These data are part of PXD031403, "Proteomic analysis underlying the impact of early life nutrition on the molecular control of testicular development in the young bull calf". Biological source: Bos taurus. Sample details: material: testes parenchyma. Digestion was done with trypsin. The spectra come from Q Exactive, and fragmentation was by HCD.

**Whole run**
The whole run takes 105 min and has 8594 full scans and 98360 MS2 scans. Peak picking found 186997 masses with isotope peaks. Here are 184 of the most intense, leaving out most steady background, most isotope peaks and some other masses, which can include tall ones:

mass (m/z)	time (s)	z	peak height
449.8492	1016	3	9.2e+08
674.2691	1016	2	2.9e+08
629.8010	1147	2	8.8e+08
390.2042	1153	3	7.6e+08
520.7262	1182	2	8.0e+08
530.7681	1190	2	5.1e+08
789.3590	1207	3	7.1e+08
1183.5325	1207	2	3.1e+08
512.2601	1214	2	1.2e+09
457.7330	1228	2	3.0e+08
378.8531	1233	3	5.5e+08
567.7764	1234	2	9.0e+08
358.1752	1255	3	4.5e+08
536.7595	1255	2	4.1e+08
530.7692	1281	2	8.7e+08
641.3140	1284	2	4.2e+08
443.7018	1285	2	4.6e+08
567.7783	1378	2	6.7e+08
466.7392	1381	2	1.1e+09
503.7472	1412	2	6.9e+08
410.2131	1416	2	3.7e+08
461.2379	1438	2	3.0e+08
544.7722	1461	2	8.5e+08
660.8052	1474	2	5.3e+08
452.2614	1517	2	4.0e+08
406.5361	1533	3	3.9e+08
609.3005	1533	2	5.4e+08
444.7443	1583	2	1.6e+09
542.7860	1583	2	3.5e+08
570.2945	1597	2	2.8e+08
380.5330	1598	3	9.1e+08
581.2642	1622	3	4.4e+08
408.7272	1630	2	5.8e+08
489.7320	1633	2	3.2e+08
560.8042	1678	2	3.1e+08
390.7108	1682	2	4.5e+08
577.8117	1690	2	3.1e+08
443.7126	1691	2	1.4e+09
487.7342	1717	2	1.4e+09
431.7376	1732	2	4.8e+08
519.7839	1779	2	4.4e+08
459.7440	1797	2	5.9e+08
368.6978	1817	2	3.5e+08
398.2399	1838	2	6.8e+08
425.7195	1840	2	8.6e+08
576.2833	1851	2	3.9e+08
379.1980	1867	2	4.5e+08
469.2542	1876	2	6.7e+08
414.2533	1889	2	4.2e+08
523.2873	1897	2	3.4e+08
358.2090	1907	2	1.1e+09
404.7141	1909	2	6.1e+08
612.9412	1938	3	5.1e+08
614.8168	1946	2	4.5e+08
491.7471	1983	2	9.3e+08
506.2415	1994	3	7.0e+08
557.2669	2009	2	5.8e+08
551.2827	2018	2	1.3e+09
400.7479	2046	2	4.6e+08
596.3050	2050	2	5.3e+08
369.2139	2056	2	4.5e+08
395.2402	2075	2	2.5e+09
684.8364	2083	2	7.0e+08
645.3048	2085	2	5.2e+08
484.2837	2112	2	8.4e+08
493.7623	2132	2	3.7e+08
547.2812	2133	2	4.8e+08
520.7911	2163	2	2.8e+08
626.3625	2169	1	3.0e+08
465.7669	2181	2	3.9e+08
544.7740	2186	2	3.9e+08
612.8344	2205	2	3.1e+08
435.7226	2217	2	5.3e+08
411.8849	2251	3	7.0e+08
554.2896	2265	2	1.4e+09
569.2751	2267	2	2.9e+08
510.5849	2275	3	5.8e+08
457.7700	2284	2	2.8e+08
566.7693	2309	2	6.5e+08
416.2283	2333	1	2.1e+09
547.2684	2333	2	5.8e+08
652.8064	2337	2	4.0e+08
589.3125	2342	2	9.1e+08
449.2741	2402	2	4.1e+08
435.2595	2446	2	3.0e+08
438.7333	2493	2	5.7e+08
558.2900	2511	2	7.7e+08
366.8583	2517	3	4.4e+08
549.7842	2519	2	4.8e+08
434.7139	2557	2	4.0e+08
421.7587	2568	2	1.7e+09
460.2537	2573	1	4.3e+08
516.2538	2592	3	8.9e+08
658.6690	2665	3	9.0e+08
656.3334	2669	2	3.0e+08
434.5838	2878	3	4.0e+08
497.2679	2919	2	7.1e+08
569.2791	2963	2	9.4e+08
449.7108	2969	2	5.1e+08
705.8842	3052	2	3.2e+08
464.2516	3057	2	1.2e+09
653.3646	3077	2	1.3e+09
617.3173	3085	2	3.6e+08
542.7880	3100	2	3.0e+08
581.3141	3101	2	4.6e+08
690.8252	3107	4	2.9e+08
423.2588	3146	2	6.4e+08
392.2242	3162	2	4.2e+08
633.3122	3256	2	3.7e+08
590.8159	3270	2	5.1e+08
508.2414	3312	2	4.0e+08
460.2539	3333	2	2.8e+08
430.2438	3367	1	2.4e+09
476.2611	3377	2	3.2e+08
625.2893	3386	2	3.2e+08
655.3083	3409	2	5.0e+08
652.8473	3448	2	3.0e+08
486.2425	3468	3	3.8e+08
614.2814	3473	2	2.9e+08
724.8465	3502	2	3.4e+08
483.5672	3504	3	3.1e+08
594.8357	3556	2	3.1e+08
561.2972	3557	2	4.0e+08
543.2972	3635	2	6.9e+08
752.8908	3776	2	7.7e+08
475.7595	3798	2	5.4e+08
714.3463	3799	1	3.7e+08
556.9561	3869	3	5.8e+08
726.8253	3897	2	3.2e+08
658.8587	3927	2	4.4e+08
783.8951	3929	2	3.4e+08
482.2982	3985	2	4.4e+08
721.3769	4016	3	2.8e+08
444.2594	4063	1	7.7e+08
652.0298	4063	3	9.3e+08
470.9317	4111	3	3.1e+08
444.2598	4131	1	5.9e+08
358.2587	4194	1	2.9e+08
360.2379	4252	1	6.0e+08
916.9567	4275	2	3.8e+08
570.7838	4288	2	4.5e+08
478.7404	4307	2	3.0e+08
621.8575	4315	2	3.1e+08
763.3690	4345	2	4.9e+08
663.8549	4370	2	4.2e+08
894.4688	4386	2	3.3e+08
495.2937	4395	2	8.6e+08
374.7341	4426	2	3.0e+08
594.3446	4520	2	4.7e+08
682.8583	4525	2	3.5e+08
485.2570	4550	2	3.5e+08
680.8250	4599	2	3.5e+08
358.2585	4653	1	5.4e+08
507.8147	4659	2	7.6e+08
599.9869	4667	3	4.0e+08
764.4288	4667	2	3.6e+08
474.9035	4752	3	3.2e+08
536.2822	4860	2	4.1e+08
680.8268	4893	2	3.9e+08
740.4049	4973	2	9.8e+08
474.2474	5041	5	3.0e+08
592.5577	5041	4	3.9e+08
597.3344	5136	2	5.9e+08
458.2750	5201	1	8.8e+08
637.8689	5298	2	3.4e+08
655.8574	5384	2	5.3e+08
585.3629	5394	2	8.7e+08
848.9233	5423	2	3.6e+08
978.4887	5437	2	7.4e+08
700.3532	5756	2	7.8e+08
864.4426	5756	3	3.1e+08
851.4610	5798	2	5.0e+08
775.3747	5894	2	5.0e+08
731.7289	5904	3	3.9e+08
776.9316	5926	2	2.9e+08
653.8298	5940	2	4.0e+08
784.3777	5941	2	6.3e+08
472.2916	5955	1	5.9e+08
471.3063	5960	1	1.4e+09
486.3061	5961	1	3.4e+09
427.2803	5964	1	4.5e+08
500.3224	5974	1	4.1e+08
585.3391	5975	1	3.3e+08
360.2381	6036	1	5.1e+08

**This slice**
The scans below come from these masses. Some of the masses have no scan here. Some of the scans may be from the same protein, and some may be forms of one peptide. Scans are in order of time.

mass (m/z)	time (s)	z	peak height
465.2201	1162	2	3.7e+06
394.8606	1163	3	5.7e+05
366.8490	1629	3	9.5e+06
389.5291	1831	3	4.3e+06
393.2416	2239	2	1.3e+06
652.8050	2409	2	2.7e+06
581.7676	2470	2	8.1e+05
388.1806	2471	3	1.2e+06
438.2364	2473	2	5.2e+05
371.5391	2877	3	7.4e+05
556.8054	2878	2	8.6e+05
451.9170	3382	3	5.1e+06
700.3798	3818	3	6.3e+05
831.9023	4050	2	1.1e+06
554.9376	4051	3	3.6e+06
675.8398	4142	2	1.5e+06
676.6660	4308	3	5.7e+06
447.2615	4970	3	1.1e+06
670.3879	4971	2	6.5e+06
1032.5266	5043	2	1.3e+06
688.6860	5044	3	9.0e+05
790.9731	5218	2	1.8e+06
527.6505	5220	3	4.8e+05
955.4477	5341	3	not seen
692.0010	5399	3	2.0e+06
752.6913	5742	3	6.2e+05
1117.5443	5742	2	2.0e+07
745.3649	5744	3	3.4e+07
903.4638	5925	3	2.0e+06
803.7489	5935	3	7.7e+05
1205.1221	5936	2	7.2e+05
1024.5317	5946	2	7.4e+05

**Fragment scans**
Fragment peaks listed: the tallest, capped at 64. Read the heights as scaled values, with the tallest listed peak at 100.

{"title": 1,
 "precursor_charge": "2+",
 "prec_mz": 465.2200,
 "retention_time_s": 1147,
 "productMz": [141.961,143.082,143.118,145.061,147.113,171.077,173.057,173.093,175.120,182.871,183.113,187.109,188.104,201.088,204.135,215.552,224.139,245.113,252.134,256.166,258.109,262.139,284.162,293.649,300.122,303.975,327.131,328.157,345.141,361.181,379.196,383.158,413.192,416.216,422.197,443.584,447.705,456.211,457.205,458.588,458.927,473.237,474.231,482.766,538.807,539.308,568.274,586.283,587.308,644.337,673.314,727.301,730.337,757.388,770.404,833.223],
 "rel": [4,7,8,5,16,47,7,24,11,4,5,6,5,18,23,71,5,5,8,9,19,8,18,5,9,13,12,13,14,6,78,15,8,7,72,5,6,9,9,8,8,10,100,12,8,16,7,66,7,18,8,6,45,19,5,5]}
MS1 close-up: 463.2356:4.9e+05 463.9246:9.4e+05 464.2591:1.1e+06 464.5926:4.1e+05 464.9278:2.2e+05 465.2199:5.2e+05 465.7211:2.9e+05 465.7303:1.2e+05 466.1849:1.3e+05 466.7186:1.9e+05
Fragment ions: 171.077 = b1 | 258.109 = a2 | 644.337 = y6 | 383.158 = b3 | 175.120 = y1 | 456.211 = p-H2O++ | 143.082 = a1
Candidates:
- (+42.01)-QDPDTGVR: 90%
Protein: Regulator of G-protein signaling 9 (RGS9, O46469)

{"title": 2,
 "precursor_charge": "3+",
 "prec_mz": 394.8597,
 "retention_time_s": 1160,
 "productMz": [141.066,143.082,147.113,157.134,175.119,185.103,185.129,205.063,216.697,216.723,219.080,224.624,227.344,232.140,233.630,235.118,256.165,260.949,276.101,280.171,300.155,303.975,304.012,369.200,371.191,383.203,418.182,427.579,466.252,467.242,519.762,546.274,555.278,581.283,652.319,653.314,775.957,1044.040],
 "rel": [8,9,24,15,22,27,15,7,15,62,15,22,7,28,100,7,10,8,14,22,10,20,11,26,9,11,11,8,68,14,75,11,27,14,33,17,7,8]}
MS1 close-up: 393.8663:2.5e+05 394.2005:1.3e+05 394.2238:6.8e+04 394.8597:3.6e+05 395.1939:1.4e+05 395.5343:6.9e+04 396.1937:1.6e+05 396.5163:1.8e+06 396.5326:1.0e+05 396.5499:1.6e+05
Fragment ions: 233.630 = y4++ | 466.252 = y4 | 652.319 = y6 | 232.140 = y2 | 185.103 = y3++ | 369.200 = y3 | 175.119 = y1 | 219.080 = internal M(+15.99)A | 157.134 = internal AI-CO | 185.129 = internal AI | 276.101 = b3 | 581.283 = y5 | 383.203 = y7++ | 256.165 = internal AAI | 300.155 = internal IAD | 371.191 = internal AIAD | 143.082 = internal AA | 205.063 = internal GM(+15.99) | 235.118 = internal PH
Candidates:
- AGM(+15.99)AAIADPHGR: 99%
Protein: a variant or close relative of Long-chain fatty acid transport protein 1 (SLC27A1, Q3ZKN0)

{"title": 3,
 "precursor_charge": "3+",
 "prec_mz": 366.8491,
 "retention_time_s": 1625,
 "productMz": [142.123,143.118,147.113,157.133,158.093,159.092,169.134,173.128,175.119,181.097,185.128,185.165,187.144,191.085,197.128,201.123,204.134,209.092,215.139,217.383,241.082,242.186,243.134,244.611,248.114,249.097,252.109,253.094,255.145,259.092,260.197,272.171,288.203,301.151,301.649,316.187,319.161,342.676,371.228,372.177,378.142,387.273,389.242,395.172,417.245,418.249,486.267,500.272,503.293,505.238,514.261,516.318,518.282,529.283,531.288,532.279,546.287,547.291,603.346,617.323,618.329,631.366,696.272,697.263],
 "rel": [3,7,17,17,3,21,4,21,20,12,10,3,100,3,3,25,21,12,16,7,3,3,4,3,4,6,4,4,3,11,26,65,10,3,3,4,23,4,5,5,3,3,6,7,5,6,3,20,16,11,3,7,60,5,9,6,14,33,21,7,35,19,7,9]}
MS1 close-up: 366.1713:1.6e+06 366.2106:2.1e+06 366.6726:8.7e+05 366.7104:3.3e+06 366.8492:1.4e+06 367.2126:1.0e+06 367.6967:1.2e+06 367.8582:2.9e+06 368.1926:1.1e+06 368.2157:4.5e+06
Fragment ions: 272.171 = y2 | 175.119 = y1 | 255.145 = y2-NH3 | 158.093 = y1-NH3
Candidates:
- LQHEGFDPR: 90%
Protein: Long-chain fatty acid transport protein 1 (SLC27A1, Q3ZKN0)

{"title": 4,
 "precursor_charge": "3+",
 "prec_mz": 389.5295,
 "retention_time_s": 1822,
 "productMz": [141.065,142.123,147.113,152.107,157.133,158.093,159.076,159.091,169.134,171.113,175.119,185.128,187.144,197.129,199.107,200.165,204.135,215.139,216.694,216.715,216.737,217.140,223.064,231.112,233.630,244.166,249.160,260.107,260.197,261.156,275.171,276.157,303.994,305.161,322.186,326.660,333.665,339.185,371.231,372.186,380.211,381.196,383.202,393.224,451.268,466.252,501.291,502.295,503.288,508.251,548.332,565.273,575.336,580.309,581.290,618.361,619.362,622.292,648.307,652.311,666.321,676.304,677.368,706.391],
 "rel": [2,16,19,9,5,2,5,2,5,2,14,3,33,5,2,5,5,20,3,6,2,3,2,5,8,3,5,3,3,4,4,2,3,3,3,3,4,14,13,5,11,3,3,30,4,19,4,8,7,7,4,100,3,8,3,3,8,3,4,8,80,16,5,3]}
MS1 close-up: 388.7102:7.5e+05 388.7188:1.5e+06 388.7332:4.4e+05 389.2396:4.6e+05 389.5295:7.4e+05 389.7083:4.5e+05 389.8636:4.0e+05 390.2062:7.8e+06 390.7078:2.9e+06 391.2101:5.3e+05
Against scan 2, the neutral mass is about 15.99 Da lighter. The peaks in common include that scan's y1, y4, y4++, y5, y6 and y7++. Moved by the same mass: scan 2's b3 to 260.107.
Fragment ions: 466.252 = y4 | 175.119 = y1 | 233.630 = y4++ | 652.311 = y6 | 581.290 = y5 | 383.202 = y7++ | 326.660 = y6++ | 260.107 = b3 | 158.093 = y1-NH3
Candidates:
- AGMAAIADPHGR: 90%
Protein: a variant or close relative of Long-chain fatty acid transport protein 1 (SLC27A1, Q3ZKN0)

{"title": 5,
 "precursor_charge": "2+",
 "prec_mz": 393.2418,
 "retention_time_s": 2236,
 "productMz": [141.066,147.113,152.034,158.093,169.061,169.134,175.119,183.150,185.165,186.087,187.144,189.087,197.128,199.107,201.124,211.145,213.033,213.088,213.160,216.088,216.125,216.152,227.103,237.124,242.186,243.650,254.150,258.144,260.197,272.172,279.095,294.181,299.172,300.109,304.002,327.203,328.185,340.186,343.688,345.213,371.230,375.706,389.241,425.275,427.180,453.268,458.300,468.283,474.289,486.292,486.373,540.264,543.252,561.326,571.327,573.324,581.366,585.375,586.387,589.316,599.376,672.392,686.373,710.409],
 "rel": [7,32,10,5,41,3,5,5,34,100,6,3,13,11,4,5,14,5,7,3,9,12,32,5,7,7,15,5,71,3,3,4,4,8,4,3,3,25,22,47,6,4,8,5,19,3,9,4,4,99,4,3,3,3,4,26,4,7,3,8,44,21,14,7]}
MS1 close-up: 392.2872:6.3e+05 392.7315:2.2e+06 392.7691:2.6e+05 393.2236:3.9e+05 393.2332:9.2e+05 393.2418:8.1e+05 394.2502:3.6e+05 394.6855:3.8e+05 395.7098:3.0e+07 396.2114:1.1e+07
Fragment ions: 345.213 = y3 | 185.165 = a2 | 147.113 = y1 | 573.324 = y5 | 672.392 = y6 | 458.300 = y4 | 213.160 = b2 | 327.203 = y3-H2O | 328.185 = b3
Candidates:
- LVDIPTK: 50%
- IVDIPTK: 50%
Mass alone cannot separate the I and L versions.
Protein: Regulator of G-protein signaling 9 (RGS9, O46469)
Probable second peptide in the scan: GQIPEIK/2 at m/z 392.73, with 186.087 = b2 | 260.197 = y2 | 299.172 = b3 | 389.241 = y3 | 486.292 = y4 | 599.376 = y5

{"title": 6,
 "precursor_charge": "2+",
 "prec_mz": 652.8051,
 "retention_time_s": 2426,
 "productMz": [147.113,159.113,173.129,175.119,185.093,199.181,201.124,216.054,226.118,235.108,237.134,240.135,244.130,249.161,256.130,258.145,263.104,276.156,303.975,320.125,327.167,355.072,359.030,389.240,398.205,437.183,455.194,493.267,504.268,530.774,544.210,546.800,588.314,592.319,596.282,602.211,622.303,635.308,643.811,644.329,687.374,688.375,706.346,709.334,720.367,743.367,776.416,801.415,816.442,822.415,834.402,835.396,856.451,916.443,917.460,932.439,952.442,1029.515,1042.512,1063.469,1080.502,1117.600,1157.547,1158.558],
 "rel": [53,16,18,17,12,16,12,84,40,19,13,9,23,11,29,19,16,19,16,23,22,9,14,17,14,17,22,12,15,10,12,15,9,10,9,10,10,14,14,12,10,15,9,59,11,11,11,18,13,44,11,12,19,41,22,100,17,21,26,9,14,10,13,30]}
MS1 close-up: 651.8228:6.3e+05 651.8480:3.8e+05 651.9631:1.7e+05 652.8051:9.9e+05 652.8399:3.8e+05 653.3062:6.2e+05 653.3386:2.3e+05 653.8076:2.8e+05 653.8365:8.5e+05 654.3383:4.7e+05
Fragment ions: 709.334 = y7 | 147.113 = y1 | 822.415 = y8 | 1042.512 = y10 | 320.125 = b3 | 235.108 = a2 | 263.104 = b2 | 643.811 = p-H2O++ | 1157.547 = y11 | 493.267 = y5 | 622.303 = y6 | 596.282 = b5
Candidates:
- FDGYISESATSK: 99%
Protein: Long-chain fatty acid transport protein 1 (SLC27A1, Q3ZKN0)

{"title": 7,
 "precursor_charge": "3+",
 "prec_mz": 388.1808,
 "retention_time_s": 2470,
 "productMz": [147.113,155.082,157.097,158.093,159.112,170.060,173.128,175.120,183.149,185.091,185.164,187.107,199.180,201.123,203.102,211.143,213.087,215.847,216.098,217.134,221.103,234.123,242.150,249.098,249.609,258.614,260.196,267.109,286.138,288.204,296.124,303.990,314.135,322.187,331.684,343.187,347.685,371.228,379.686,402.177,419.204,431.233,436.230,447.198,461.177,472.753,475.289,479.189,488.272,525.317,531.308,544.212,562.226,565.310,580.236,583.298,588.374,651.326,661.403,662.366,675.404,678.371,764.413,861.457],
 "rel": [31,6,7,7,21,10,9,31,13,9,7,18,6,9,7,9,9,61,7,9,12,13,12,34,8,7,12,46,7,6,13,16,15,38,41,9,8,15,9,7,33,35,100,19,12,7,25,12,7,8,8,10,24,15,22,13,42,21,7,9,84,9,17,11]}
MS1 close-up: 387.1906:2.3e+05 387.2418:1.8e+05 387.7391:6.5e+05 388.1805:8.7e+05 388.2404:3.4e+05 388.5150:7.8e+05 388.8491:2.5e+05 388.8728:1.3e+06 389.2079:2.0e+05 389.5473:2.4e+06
Fragment ions: 436.230 = y3 | 267.109 = b2 | 322.187 = y2 | 249.098 = b2-H2O | 419.204 = y3-NH3 | 175.120 = y1 | 562.226 = b5-H2O | 580.236 = b5 | 314.135 = internal PDT | 296.124 = internal PDT-H2O | 583.298 = y4 | 461.177 = b4-H2O | 479.189 = b4 | 158.093 = y1-NH3
Candidates:
- EHPDTFNFR: 99%
Protein: Prostaglandin F2 receptor negative regulator (PTGFRN, F1MT41)

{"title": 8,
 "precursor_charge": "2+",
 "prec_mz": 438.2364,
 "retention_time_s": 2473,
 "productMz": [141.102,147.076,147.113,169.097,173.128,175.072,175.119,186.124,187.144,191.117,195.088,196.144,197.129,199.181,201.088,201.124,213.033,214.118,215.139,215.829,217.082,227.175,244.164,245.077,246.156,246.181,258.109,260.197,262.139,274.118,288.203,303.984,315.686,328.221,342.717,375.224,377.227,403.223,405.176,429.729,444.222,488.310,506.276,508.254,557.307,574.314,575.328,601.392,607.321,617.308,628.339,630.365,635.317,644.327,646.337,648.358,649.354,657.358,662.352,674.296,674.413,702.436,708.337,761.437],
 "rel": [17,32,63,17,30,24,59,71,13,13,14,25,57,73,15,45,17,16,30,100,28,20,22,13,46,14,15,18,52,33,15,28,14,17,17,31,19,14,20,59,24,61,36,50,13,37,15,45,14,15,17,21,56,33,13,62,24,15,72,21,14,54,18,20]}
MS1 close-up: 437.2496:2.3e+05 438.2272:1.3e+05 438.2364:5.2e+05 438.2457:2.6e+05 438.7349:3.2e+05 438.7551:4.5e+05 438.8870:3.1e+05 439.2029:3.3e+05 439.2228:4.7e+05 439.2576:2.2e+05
Fragment ions: 662.352 = y6 | 186.124 = a2 | 147.113 = y1 | 260.197 = y2 | 214.118 = b2
Candidates:
- NVMAEALK: 95%
Protein: Lysophosphatidylcholine acyltransferase 2 (LPCAT2, E1B770)

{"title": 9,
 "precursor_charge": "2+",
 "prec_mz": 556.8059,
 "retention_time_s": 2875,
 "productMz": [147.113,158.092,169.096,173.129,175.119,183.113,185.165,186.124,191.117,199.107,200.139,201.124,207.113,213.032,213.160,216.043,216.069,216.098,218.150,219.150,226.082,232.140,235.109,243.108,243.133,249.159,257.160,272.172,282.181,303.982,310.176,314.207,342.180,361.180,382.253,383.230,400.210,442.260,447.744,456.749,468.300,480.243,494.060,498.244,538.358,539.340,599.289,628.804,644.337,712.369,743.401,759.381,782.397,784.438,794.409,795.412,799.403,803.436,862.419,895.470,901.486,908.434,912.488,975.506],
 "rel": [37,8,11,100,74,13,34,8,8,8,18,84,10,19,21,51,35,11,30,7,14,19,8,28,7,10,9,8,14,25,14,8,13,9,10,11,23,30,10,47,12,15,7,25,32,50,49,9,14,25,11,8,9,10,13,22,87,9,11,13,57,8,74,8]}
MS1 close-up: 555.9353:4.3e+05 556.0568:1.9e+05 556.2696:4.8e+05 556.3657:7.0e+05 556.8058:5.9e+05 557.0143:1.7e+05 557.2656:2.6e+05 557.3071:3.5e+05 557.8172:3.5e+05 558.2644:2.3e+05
Fragment ions: 173.129 = a2 | 799.403 = y7 | 201.124 = b2 | 175.119 = y1 | 912.488 = y8 | 599.289 = y5 | 456.749 = y8++ | 498.244 = y4 | 712.369 = y6 | 400.210 = y7++ | 232.140 = y2 | 183.113 = b2-H2O | 895.470 = y8-NH3 | 383.230 = b4-H2O | 447.744 = y8-H2O++ | 361.180 = y3 | 314.207 = b3 | 158.092 = y1-NH3
Candidates:
- SILSLTHEGR: 99%
Protein: Prostaglandin F2 receptor negative regulator (PTGFRN, F1MT41)

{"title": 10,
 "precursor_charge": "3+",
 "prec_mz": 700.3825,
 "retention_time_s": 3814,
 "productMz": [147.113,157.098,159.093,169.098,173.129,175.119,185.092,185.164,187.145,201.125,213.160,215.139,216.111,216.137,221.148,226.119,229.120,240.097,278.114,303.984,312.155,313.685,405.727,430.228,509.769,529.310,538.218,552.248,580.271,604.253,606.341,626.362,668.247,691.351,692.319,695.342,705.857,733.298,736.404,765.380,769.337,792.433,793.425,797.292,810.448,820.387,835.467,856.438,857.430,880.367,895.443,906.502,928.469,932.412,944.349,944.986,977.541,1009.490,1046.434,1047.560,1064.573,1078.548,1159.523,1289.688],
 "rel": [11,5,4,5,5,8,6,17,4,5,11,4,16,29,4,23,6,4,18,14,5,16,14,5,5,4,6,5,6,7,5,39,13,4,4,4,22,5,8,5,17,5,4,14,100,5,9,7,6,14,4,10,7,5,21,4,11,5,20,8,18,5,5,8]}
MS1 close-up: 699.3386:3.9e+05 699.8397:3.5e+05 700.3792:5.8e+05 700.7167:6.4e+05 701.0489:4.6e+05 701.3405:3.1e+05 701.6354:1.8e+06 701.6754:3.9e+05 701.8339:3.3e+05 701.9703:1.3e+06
Fragment ions: 810.448 = y8 | 626.362 = y6 | 226.119 = internal PQ | 1064.573 = b11 | 185.164 = a2 | 313.685 = y6++ | 405.727 = y8++ | 213.160 = b2 | 977.541 = b10 | 906.502 = b9 | 835.467 = b8 | 175.119 = y1 | 1289.688 = b13 | 736.404 = b7 | 185.092 = internal SP | 792.433 = y8-H2O | 201.125 = internal LS | 173.129 = internal LS-CO | 509.769 = y10-NH3++ | 157.098 = internal SP-CO | 793.425 = y8-NH3 | 529.310 = y5
Candidates:
- VLSDALHVAASPQPSPGPSLR: 99%
Protein: Prostaglandin F2 receptor negative regulator (PTGFRN, F1MT41)

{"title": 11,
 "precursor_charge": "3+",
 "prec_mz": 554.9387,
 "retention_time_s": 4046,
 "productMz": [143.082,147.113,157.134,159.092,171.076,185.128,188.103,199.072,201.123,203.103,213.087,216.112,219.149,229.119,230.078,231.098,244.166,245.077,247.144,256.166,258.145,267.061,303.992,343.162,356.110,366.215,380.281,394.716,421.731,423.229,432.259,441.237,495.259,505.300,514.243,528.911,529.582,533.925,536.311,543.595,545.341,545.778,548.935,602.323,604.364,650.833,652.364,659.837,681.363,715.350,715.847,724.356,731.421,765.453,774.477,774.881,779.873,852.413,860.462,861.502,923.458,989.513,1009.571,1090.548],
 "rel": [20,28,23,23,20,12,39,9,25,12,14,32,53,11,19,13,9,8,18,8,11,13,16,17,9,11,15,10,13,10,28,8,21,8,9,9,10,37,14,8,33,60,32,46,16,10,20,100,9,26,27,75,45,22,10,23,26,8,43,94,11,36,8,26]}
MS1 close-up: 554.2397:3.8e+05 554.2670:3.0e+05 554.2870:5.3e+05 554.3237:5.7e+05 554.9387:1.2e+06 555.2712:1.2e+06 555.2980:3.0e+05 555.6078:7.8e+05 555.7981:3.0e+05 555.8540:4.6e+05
Fragment ions: 659.837 = y10++ | 724.356 = y11++ | 545.778 = y8++ | 602.323 = y9++ | 731.421 = y5 | 860.462 = y6 | 188.103 = a2 | 989.513 = y7 | 545.341 = y4 | 548.935 = p-H2O+++ | 147.113 = y1 | 432.259 = y3 | 715.847 = y11-NH3++ | 1090.548 = y8 | 715.350 = y11-H2O++ | 201.123 = internal DL-CO | 159.092 = immonium W | 774.881 = y12++ | 495.259 = y7++ | 213.087 = internal TE-H2O | 421.731 = y6-H2O++ | 231.098 = internal TE | 203.103 = internal TE-CO | 258.145 = y2-H2O | 229.119 = internal DL | 366.215 = y5++ | 650.833 = y10-H2O++ | 199.072 = b2-NH3 | 245.077 = internal ED
Candidates:
- NTEDLTEEWLREK: 99%
Protein: Glia maturation factor beta (GMFB, P60984)

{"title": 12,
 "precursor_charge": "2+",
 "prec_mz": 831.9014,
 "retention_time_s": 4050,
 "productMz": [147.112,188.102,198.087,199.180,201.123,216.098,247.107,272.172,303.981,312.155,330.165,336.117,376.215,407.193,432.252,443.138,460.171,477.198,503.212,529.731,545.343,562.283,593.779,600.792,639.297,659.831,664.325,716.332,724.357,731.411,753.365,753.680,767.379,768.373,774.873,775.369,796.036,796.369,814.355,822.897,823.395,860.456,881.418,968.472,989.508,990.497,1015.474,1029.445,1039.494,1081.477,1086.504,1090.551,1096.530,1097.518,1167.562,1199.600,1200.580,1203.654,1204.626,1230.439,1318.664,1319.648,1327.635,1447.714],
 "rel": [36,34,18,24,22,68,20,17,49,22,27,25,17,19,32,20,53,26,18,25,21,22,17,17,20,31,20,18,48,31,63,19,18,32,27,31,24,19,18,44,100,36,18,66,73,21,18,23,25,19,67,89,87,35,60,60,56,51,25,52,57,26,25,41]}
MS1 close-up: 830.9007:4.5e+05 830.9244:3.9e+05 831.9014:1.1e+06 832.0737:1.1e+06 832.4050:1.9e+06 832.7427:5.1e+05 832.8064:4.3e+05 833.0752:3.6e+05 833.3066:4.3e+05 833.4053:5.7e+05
Same neutral mass as scan 11, in a different charge state and at about the same time. The peaks in common include that scan's y4, y5, y6, y7, y8, y10++, y11++ and y12++.
Fragment ions: 823.395 = p-NH3++ | 1090.551 = y8 | 989.508 = y7 | 216.098 = b2 | 1318.664 = y10 | 460.171 = b4 | 1203.654 = y9 | 724.357 = y11++ | 822.897 = p-H2O++ | 1447.714 = y11 | 147.112 = y1 | 860.456 = y6 | 188.102 = a2 | 432.252 = y3 | 659.831 = y10++ | 775.369 = y12++ isotope | 731.411 = y5 | 774.873 = y12++ | 545.343 = y4 | 443.138 = b4-NH3 | 198.087 = b2-H2O
Candidates:
- NTEDLTEEWLREK: 99%
Protein: Glia maturation factor beta (GMFB, P60984)
Probable second peptide in the scan: LSELDDRADALQAGASQFETSAAK/3 at m/z 832.07, with 201.123 = b2 | 330.165 = b3 | 968.472 = y9 | 1015.474 = b9 | 1086.504 = b10 | 1096.530 = y11 | 1167.562 = y12

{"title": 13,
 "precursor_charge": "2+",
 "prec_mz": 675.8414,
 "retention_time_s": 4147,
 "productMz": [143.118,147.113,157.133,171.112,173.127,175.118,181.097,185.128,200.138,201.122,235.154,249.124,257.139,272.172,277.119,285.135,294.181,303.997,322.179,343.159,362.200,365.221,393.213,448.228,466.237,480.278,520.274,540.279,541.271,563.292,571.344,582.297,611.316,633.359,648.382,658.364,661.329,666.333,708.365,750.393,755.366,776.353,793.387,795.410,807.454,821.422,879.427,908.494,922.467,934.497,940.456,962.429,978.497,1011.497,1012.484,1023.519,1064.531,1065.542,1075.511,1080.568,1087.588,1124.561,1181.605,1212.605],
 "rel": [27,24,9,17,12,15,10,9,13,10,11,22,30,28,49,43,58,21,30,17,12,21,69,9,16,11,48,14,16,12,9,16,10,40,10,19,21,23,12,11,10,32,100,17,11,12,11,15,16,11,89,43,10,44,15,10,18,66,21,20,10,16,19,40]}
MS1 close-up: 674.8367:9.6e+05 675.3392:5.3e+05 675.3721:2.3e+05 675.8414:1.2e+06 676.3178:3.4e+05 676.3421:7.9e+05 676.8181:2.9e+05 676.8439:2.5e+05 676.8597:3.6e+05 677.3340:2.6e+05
Fragment ions: 793.387 = y8 | 940.456 = y9 | 393.213 = b4-H2O | 520.274 = y6 | 1011.497 = y10 | 633.359 = y7 | 776.353 = y8-NH3 | 322.179 = b3-H2O | 147.113 = y1 | 1124.561 = y11 | 540.279 = b5-H2O | 200.138 = y2-H2O | 362.200 = y4 | 201.122 = y2-NH3 | 611.316 = y12++
Candidates:
- EPLAFC(+57.02)LGTSGAK: 99%
Protein: Long-chain fatty acid transport protein 1 (SLC27A1, Q3ZKN0)

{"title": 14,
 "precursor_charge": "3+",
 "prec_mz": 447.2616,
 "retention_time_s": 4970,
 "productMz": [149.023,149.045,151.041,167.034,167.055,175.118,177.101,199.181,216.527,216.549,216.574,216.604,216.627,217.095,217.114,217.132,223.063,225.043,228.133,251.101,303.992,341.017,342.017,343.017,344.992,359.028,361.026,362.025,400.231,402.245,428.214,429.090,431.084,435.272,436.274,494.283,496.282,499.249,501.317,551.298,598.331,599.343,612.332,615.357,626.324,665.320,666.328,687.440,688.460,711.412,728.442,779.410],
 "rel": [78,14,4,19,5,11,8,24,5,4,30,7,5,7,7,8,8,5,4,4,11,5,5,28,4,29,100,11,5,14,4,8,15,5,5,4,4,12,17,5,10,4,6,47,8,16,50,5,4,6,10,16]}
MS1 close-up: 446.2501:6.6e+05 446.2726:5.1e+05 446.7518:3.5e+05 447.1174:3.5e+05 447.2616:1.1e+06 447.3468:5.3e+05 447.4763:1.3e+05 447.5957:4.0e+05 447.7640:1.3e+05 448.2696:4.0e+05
Fragment ions: 615.357 = y5 | 501.317 = y4 | 402.245 = y3 | 499.249 = b6 | 175.118 = y1 | 598.331 = y5-NH3 | 728.442 = y6 | 612.332 = b7 | 711.412 = y6-NH3 | 228.133 = b3 | 428.214 = b5
Candidates:
- AGVEAALLNVNLR: 99%
Protein: Long-chain fatty acid transport protein 1 (SLC27A1, Q3ZKN0)

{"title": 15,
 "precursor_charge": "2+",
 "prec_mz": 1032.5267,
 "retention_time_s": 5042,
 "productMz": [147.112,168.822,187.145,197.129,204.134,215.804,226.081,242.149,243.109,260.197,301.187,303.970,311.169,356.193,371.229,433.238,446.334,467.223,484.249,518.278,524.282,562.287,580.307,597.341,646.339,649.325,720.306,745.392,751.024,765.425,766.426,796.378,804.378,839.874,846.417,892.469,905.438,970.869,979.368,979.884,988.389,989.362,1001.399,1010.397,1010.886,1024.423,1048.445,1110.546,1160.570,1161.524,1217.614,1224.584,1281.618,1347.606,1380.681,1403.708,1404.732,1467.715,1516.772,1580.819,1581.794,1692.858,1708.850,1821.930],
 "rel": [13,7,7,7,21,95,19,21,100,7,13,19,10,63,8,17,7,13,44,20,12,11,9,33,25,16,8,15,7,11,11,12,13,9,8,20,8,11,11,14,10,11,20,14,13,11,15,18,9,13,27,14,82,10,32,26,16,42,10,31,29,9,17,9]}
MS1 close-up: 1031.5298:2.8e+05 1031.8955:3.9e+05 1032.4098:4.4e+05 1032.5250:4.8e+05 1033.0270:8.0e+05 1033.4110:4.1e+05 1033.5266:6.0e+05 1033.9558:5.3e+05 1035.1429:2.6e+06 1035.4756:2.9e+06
Fragment ions: 243.109 = b2 | 1281.618 = y11 | 356.193 = b3 | 484.249 = b4 | 1467.715 = y13 | 597.341 = b5 | 1380.681 = y12 | 1580.819 = y14 | 1217.614 = y11-CH4SO | 1403.708 = y13-CH4SO | 646.339 = y5 | 242.149 = internal QL | 892.469 = y7 | 518.278 = y4 | 226.081 = b2-NH3 | 1110.546 = y9 | 1708.850 = y15 | 1224.584 = y10 | 467.223 = b4-NH3 | 147.112 = y1 | 765.425 = b7-H2O | 580.307 = b5-NH3 | 1821.930 = y16 | 371.229 = y3-H2O | 846.417 = y15-NH3++ | 260.197 = y2
Candidates:
- NQLQLSVGNAM(+15.99)FVQEELK: 99%
Protein: Serpin A3-1 (SERPINA3-1, Q9TTE1) (or a close relative)

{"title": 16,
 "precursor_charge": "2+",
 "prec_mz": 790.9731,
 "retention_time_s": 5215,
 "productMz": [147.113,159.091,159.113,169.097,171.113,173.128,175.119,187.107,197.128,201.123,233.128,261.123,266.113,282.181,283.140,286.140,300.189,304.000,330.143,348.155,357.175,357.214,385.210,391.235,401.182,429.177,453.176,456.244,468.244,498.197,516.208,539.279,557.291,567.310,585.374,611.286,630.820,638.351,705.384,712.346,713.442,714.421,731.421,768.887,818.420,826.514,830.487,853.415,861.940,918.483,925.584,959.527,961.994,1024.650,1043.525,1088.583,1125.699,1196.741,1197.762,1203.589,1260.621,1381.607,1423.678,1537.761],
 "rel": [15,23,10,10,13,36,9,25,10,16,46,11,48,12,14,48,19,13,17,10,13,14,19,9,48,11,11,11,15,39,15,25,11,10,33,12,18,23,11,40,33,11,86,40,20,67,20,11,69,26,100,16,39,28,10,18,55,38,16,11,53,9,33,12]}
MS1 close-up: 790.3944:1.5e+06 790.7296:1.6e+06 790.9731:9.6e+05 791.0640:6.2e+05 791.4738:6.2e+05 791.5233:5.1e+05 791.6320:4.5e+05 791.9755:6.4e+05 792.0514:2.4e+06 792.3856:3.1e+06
Fragment ions: 925.584 = y8 | 826.514 = y7 | 1125.699 = y10 | 286.140 = b3 | 1196.741 = y11 | 713.442 = y6 | 585.374 = y5 | 1024.650 = y9 | 539.279 = b6-H2O | 638.351 = b7-H2O | 300.189 = internal TVV | 385.210 = b4 | 357.214 = a4 | 171.113 = b2 | 282.181 = internal TVV-H2O | 456.244 = b5 | 557.291 = b6 | 175.119 = y1
Candidates:
- AVDVATVVIQPTVLR: 99%
Protein: Prostaglandin F2 receptor negative regulator (PTGFRN, F1MT41)

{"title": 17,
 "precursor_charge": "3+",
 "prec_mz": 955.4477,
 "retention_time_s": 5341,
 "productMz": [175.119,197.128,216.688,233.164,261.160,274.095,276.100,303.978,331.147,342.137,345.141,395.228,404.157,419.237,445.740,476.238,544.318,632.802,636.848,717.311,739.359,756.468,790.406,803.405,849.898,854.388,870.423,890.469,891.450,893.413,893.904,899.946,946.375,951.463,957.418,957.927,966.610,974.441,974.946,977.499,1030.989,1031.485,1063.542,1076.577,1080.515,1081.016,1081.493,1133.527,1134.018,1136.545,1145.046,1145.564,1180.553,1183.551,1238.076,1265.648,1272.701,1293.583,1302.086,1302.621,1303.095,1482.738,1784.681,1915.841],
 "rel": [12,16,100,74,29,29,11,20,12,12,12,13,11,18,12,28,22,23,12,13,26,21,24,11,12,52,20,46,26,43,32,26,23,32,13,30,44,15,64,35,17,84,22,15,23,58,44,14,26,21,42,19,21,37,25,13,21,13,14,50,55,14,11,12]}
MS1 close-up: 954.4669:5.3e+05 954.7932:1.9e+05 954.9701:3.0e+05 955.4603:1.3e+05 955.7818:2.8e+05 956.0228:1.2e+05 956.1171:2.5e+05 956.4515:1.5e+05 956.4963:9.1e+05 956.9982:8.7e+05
Fragment ions: 1031.485 = y18++ | 233.164 = a2 | 974.946 = y17++ | 1081.016 = y19++ | 1302.621 = y23++ | 893.413 = y16++ | 1145.046 = y20++ | 951.463 = y8 | 261.160 = b2 | 476.238 = y8++ | 1238.076 = y22++ | 632.802 = y11++ | 1180.553 = y21++ | 1136.545 = y20-NH3++ | 1293.583 = y23-H2O++ | 175.119 = y1 | 849.898 = y15++ | 803.405 = b7
Candidates:
- FIEDAQVLYSSEAFPTN(+0.98)FRDSEAAR: 98%
Protein: Serpin A3-1 (SERPINA3-1, Q9TTE1) (or a close relative)

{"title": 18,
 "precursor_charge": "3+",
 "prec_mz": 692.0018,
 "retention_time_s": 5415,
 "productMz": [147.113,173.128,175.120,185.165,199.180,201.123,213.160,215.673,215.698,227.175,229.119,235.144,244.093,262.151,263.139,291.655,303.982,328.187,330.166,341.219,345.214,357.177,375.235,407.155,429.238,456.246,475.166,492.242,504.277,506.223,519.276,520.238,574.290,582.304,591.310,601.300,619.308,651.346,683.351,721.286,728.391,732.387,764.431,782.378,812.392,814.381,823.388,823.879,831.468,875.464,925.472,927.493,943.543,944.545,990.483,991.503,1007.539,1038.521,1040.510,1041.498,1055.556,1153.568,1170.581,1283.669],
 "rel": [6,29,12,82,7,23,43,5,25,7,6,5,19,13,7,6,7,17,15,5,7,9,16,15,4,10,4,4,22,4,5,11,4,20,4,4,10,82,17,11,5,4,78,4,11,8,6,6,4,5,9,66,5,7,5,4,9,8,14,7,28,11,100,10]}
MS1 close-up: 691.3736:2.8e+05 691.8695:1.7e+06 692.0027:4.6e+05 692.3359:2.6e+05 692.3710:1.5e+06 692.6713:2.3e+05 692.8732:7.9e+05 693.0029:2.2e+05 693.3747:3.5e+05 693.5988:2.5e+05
Fragment ions: 173.128 = a2 | 201.123 = b2 | 582.304 = y4 | 683.351 = y5 | 330.166 = b3 | 1040.510 = y8 | 175.120 = y1 | 812.392 = y6 | 619.308 = y10-NH3++ | 925.472 = y7 | 814.381 = y13-H2O++ | 823.388 = y13++ | 291.655 = y4++ | 429.238 = b4
Candidates:
- TVEVPM(+15.99)M(+15.99)TLDLETPYFR: 99%
Protein: Serpin A3-1 (SERPINA3-1, Q9TTE1) (or a close relative)
Probable second peptide in the scan: VLDQYIFELSR/2 at m/z 691.87, with 213.160 = b2 | 262.151 = y2 | 328.187 = b3 | 375.235 = y3 | 456.246 = b4 | 504.277 = y4 | 651.346 = y5 | 764.431 = y6 | 927.493 = y7 | 1055.556 = y8 | 1170.581 = y9 | 1283.669 = y10

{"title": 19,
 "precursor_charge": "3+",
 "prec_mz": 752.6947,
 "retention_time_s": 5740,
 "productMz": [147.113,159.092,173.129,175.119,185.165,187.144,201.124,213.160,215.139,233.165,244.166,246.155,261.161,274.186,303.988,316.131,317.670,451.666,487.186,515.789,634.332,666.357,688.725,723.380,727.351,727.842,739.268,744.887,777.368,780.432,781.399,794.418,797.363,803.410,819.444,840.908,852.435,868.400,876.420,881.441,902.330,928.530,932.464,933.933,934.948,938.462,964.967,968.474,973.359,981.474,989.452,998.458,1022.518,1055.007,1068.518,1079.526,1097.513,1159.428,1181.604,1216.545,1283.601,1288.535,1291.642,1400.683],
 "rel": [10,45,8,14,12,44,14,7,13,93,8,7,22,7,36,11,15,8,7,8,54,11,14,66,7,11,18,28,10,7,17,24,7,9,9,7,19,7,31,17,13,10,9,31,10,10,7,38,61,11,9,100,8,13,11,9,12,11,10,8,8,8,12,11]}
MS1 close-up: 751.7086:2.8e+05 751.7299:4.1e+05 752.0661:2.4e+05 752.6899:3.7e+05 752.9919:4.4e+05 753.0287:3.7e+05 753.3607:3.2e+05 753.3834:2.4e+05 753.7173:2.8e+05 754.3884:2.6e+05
Fragment ions: -
Candidates: unassigned

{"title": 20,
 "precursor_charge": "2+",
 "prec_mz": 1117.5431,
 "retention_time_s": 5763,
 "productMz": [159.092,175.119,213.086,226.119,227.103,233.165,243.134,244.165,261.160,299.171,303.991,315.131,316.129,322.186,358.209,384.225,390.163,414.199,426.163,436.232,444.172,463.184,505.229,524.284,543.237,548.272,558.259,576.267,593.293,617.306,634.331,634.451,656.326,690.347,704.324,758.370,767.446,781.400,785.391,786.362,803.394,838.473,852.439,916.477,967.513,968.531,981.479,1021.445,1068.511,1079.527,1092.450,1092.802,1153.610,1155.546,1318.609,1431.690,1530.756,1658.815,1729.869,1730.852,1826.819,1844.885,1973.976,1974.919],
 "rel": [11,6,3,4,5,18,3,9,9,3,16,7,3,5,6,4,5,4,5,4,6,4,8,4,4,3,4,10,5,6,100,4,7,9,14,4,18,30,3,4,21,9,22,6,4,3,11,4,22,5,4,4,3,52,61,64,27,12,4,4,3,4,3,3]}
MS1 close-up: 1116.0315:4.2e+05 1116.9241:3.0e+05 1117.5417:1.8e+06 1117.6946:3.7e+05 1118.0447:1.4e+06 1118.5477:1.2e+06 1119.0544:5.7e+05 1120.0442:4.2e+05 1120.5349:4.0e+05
Compared with scan 17, the neutral mass is about 630.25 Da lighter. Recurring here: scan 17's b2, b7 and y1.
Fragment ions: 634.331 = y5 | 1431.690 = y12 | 1318.609 = y11 | 1155.546 = y10 | 781.400 = y6 | 1530.756 = y13 | 852.439 = y7 | 1068.511 = y9 | 803.394 = b7 | 233.165 = a2 | 704.324 = b6 | 1658.815 = y14 | 981.479 = y8 | 576.267 = b5 | 261.160 = b2 | 505.229 = b4 | 315.131 = internal DAQ | 175.119 = y1 | 617.306 = y5-NH3 | 444.172 = internal EDAQ | 916.477 = b8 | 322.186 = y2 | 1729.869 = y15 | 1844.885 = y16 | 436.232 = y3 | 786.362 = b7-NH3 | 558.259 = b5-H2O | 414.199 = internal DAQV | 785.391 = b7-H2O | 299.171 = internal AQV | 243.134 = internal IE | 548.272 = a5
Candidates:
- FIEDAQVLYSSEAFPTNFR: 99%
Protein: Serpin A3-1 (SERPINA3-1, Q9TTE1) (or a close relative)

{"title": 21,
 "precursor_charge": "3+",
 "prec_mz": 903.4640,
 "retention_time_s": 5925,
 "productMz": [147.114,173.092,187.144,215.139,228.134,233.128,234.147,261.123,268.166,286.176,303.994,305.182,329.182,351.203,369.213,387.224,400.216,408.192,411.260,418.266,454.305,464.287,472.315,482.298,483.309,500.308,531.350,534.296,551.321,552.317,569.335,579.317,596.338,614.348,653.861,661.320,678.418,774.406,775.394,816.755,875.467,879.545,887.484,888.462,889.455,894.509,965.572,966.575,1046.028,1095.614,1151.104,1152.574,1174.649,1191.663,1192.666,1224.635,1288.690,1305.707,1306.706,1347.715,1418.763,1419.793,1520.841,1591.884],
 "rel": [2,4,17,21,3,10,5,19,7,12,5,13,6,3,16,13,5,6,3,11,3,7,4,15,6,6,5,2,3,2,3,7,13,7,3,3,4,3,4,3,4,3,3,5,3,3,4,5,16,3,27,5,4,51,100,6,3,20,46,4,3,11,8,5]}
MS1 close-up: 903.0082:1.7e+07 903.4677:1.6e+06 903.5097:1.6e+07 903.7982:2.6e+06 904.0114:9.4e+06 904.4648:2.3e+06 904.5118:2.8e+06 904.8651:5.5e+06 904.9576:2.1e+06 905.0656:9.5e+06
Fragment ions: -
Candidates: not identified

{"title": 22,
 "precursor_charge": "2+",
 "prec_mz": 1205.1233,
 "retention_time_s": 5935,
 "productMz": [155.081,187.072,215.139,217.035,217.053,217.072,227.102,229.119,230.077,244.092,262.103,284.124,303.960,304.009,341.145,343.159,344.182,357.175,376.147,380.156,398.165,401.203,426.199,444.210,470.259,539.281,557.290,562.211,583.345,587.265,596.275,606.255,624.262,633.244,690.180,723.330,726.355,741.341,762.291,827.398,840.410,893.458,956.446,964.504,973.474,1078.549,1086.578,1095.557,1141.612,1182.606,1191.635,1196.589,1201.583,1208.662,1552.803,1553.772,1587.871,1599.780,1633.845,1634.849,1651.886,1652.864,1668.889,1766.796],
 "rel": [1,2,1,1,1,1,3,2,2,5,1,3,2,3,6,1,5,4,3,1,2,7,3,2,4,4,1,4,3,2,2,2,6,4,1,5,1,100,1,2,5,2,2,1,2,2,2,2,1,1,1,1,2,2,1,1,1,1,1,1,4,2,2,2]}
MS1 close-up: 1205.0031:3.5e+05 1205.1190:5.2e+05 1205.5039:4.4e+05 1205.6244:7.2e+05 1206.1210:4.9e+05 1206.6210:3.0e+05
Fragment ions: 741.341 = y8 | 401.203 = y4 | 341.145 = internal PGGE | 723.330 = y8-H2O | 244.092 = internal DQ | 840.410 = y9 | 344.182 = y3 | 1651.886 = b15-NH3 | 357.175 = b3 | 470.259 = b4 | 227.102 = internal PE | 583.345 = b5 | 284.124 = internal EGP | 1208.662 = b11 | 1668.889 = b15 | 587.265 = y6 | 398.165 = internal PGGEG | 1201.583 = y12 | 1078.549 = b10-NH3 | 229.119 = b2 | 187.072 = internal GE | 155.081 = internal PG | 1191.635 = b11-NH3 | 1599.780 = y16 | 1552.803 = b14-NH3 | 964.504 = b9-NH3 | 1196.589 = p-NH3++ | 215.139 = internal IT
Candidates:
- LDQILLNGNNITM(+15.99)LVPGGEGPEV: 99%
Protein: U6 snRNA-associated Sm-like protein LSm5 (LSM5, Q2HJH0)

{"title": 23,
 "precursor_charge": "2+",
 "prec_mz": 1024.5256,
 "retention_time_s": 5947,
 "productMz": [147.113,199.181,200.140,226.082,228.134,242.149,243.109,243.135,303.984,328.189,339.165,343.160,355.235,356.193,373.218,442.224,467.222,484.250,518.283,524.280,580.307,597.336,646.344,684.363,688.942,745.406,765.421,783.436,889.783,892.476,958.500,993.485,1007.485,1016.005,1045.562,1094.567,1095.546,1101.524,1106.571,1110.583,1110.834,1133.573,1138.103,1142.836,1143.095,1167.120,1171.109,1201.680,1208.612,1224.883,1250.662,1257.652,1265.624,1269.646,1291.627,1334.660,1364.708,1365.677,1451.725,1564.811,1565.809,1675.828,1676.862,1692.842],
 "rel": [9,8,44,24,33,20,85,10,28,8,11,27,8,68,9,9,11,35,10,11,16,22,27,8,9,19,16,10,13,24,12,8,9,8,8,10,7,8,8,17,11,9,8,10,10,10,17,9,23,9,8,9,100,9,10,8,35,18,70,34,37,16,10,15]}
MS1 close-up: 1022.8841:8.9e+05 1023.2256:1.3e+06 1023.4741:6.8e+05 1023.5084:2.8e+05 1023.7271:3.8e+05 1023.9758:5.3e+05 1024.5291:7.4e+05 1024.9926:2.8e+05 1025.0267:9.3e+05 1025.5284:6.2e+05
Compared with scan 15, this peptide measures about 16.00 Da lighter. Recurring here: that scan's b2, b3, b4, b5, y1, y4, y5 and y7. Moved by the same mass: that scan's y9 to 1094.567, y11 to 1265.624, y12 to 1364.708, y13 to 1451.725, y14 to 1564.811.
Fragment ions: 1265.624 = y11 | 243.109 = b2 | 1451.725 = y13 | 356.193 = b3 | 200.140 = internal VQ-CO | 1565.809 = y14 isotope | 484.250 = b4 | 1364.708 = y12 | 1564.811 = y14 | 228.134 = internal VQ | 646.344 = y5 | 226.082 = b2-NH3 | 892.476 = y7 | 1208.612 = y10 | 597.336 = b5 | 242.149 = internal QL | 745.406 = y6 | 765.421 = b7-H2O | 1675.828 = y15-NH3 | 580.307 = b5-NH3 | 1692.842 = y15 | 958.500 = y17-H2O++ | 339.165 = b3-NH3 | 467.222 = b4-NH3 | 243.135 = internal EL | 783.436 = b7 | 1094.567 = y9 | 518.283 = y4 | 147.113 = y1 | 1016.005 = p-NH3++ | 684.363 = b6 | 355.235 = internal LQL
Candidates:
- NQLQLSVGNAMFVQEELK: 99%
Protein: Serpin A3-1 (SERPINA3-1, Q9TTE1) (or a close relative)

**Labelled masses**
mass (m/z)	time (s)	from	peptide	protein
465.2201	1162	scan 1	(+42.01)-QDPDTGVR	RGS9
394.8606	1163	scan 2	AGM(+15.99)AAIADPHGR	a variant or close relative of SLC27A1
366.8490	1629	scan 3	LQHEGFDPR	SLC27A1
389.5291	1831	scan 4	AGMAAIADPHGR	a variant or close relative of SLC27A1
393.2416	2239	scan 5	LVDIPTK (I or L uncertain)	RGS9
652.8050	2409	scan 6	FDGYISESATSK	SLC27A1
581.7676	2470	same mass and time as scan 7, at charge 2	EHPDTFNFR	PTGFRN
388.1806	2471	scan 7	EHPDTFNFR	PTGFRN
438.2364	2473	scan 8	NVMAEALK	LPCAT2
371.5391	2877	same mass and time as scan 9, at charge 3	SILSLTHEGR	PTGFRN
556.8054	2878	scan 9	SILSLTHEGR	PTGFRN
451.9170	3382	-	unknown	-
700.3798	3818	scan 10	VLSDALHVAASPQPSPGPSLR	PTGFRN
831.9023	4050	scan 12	NTEDLTEEWLREK	GMFB
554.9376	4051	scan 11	NTEDLTEEWLREK	GMFB
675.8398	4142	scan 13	EPLAFC(+57.02)LGTSGAK	SLC27A1
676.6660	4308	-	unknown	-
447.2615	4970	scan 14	AGVEAALLNVNLR	SLC27A1
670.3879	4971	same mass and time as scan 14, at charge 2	AGVEAALLNVNLR	SLC27A1
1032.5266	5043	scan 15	NQLQLSVGNAM(+15.99)FVQEELK	SERPINA3-1 (or a close relative)
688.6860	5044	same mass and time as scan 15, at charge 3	NQLQLSVGNAM(+15.99)FVQEELK	SERPINA3-1 (or a close relative)
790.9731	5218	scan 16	AVDVATVVIQPTVLR	PTGFRN
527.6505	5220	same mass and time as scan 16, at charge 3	AVDVATVVIQPTVLR	PTGFRN
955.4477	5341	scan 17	FIEDAQVLYSSEAFPTN(+0.98)FRDSEAAR	SERPINA3-1 (or a close relative)
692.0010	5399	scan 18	TVEVPM(+15.99)M(+15.99)TLDLETPYFR	SERPINA3-1 (or a close relative)
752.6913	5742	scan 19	unknown	-
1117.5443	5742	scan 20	FIEDAQVLYSSEAFPTNFR	SERPINA3-1 (or a close relative)
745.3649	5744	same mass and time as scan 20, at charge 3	FIEDAQVLYSSEAFPTNFR	SERPINA3-1 (or a close relative)
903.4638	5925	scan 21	unknown	-
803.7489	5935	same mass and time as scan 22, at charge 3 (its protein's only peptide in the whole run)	LDQILLNGNNITM(+15.99)LVPGGEGPEV	LSM5 (rests on one peptide)
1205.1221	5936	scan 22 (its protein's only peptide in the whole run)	LDQILLNGNNITM(+15.99)LVPGGEGPEV	LSM5 (rests on one peptide)
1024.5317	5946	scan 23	NQLQLSVGNAMFVQEELK	SERPINA3-1 (or a close relative)

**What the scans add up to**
- Scans 1 and 5: 2 peptides of Regulator of G-protein signaling 9 (RGS9, O46469). These scans cover residues 28-35 and 284-290 of its 484 residues.
- Scans 2, 3, 4, 6, 13 and 14: 5 peptides of Long-chain fatty acid transport protein 1 (SLC27A1, Q3ZKN0) or of its close relatives.
- Scans 7, 9, 10 and 16: 4 peptides of Prostaglandin F2 receptor negative regulator (PTGFRN, F1MT41). These scans cover residues 140-160, 195-204, 266-280 and 493-501 of its 879 residues.
- Scans 15, 17, 18, 20 and 23: 4 peptides of Serpin A3-1 (SERPINA3-1, Q9TTE1). These scans cover residues 125-142, 147-171 and 232-248 of its 411 residues. Each could also come from a close relative.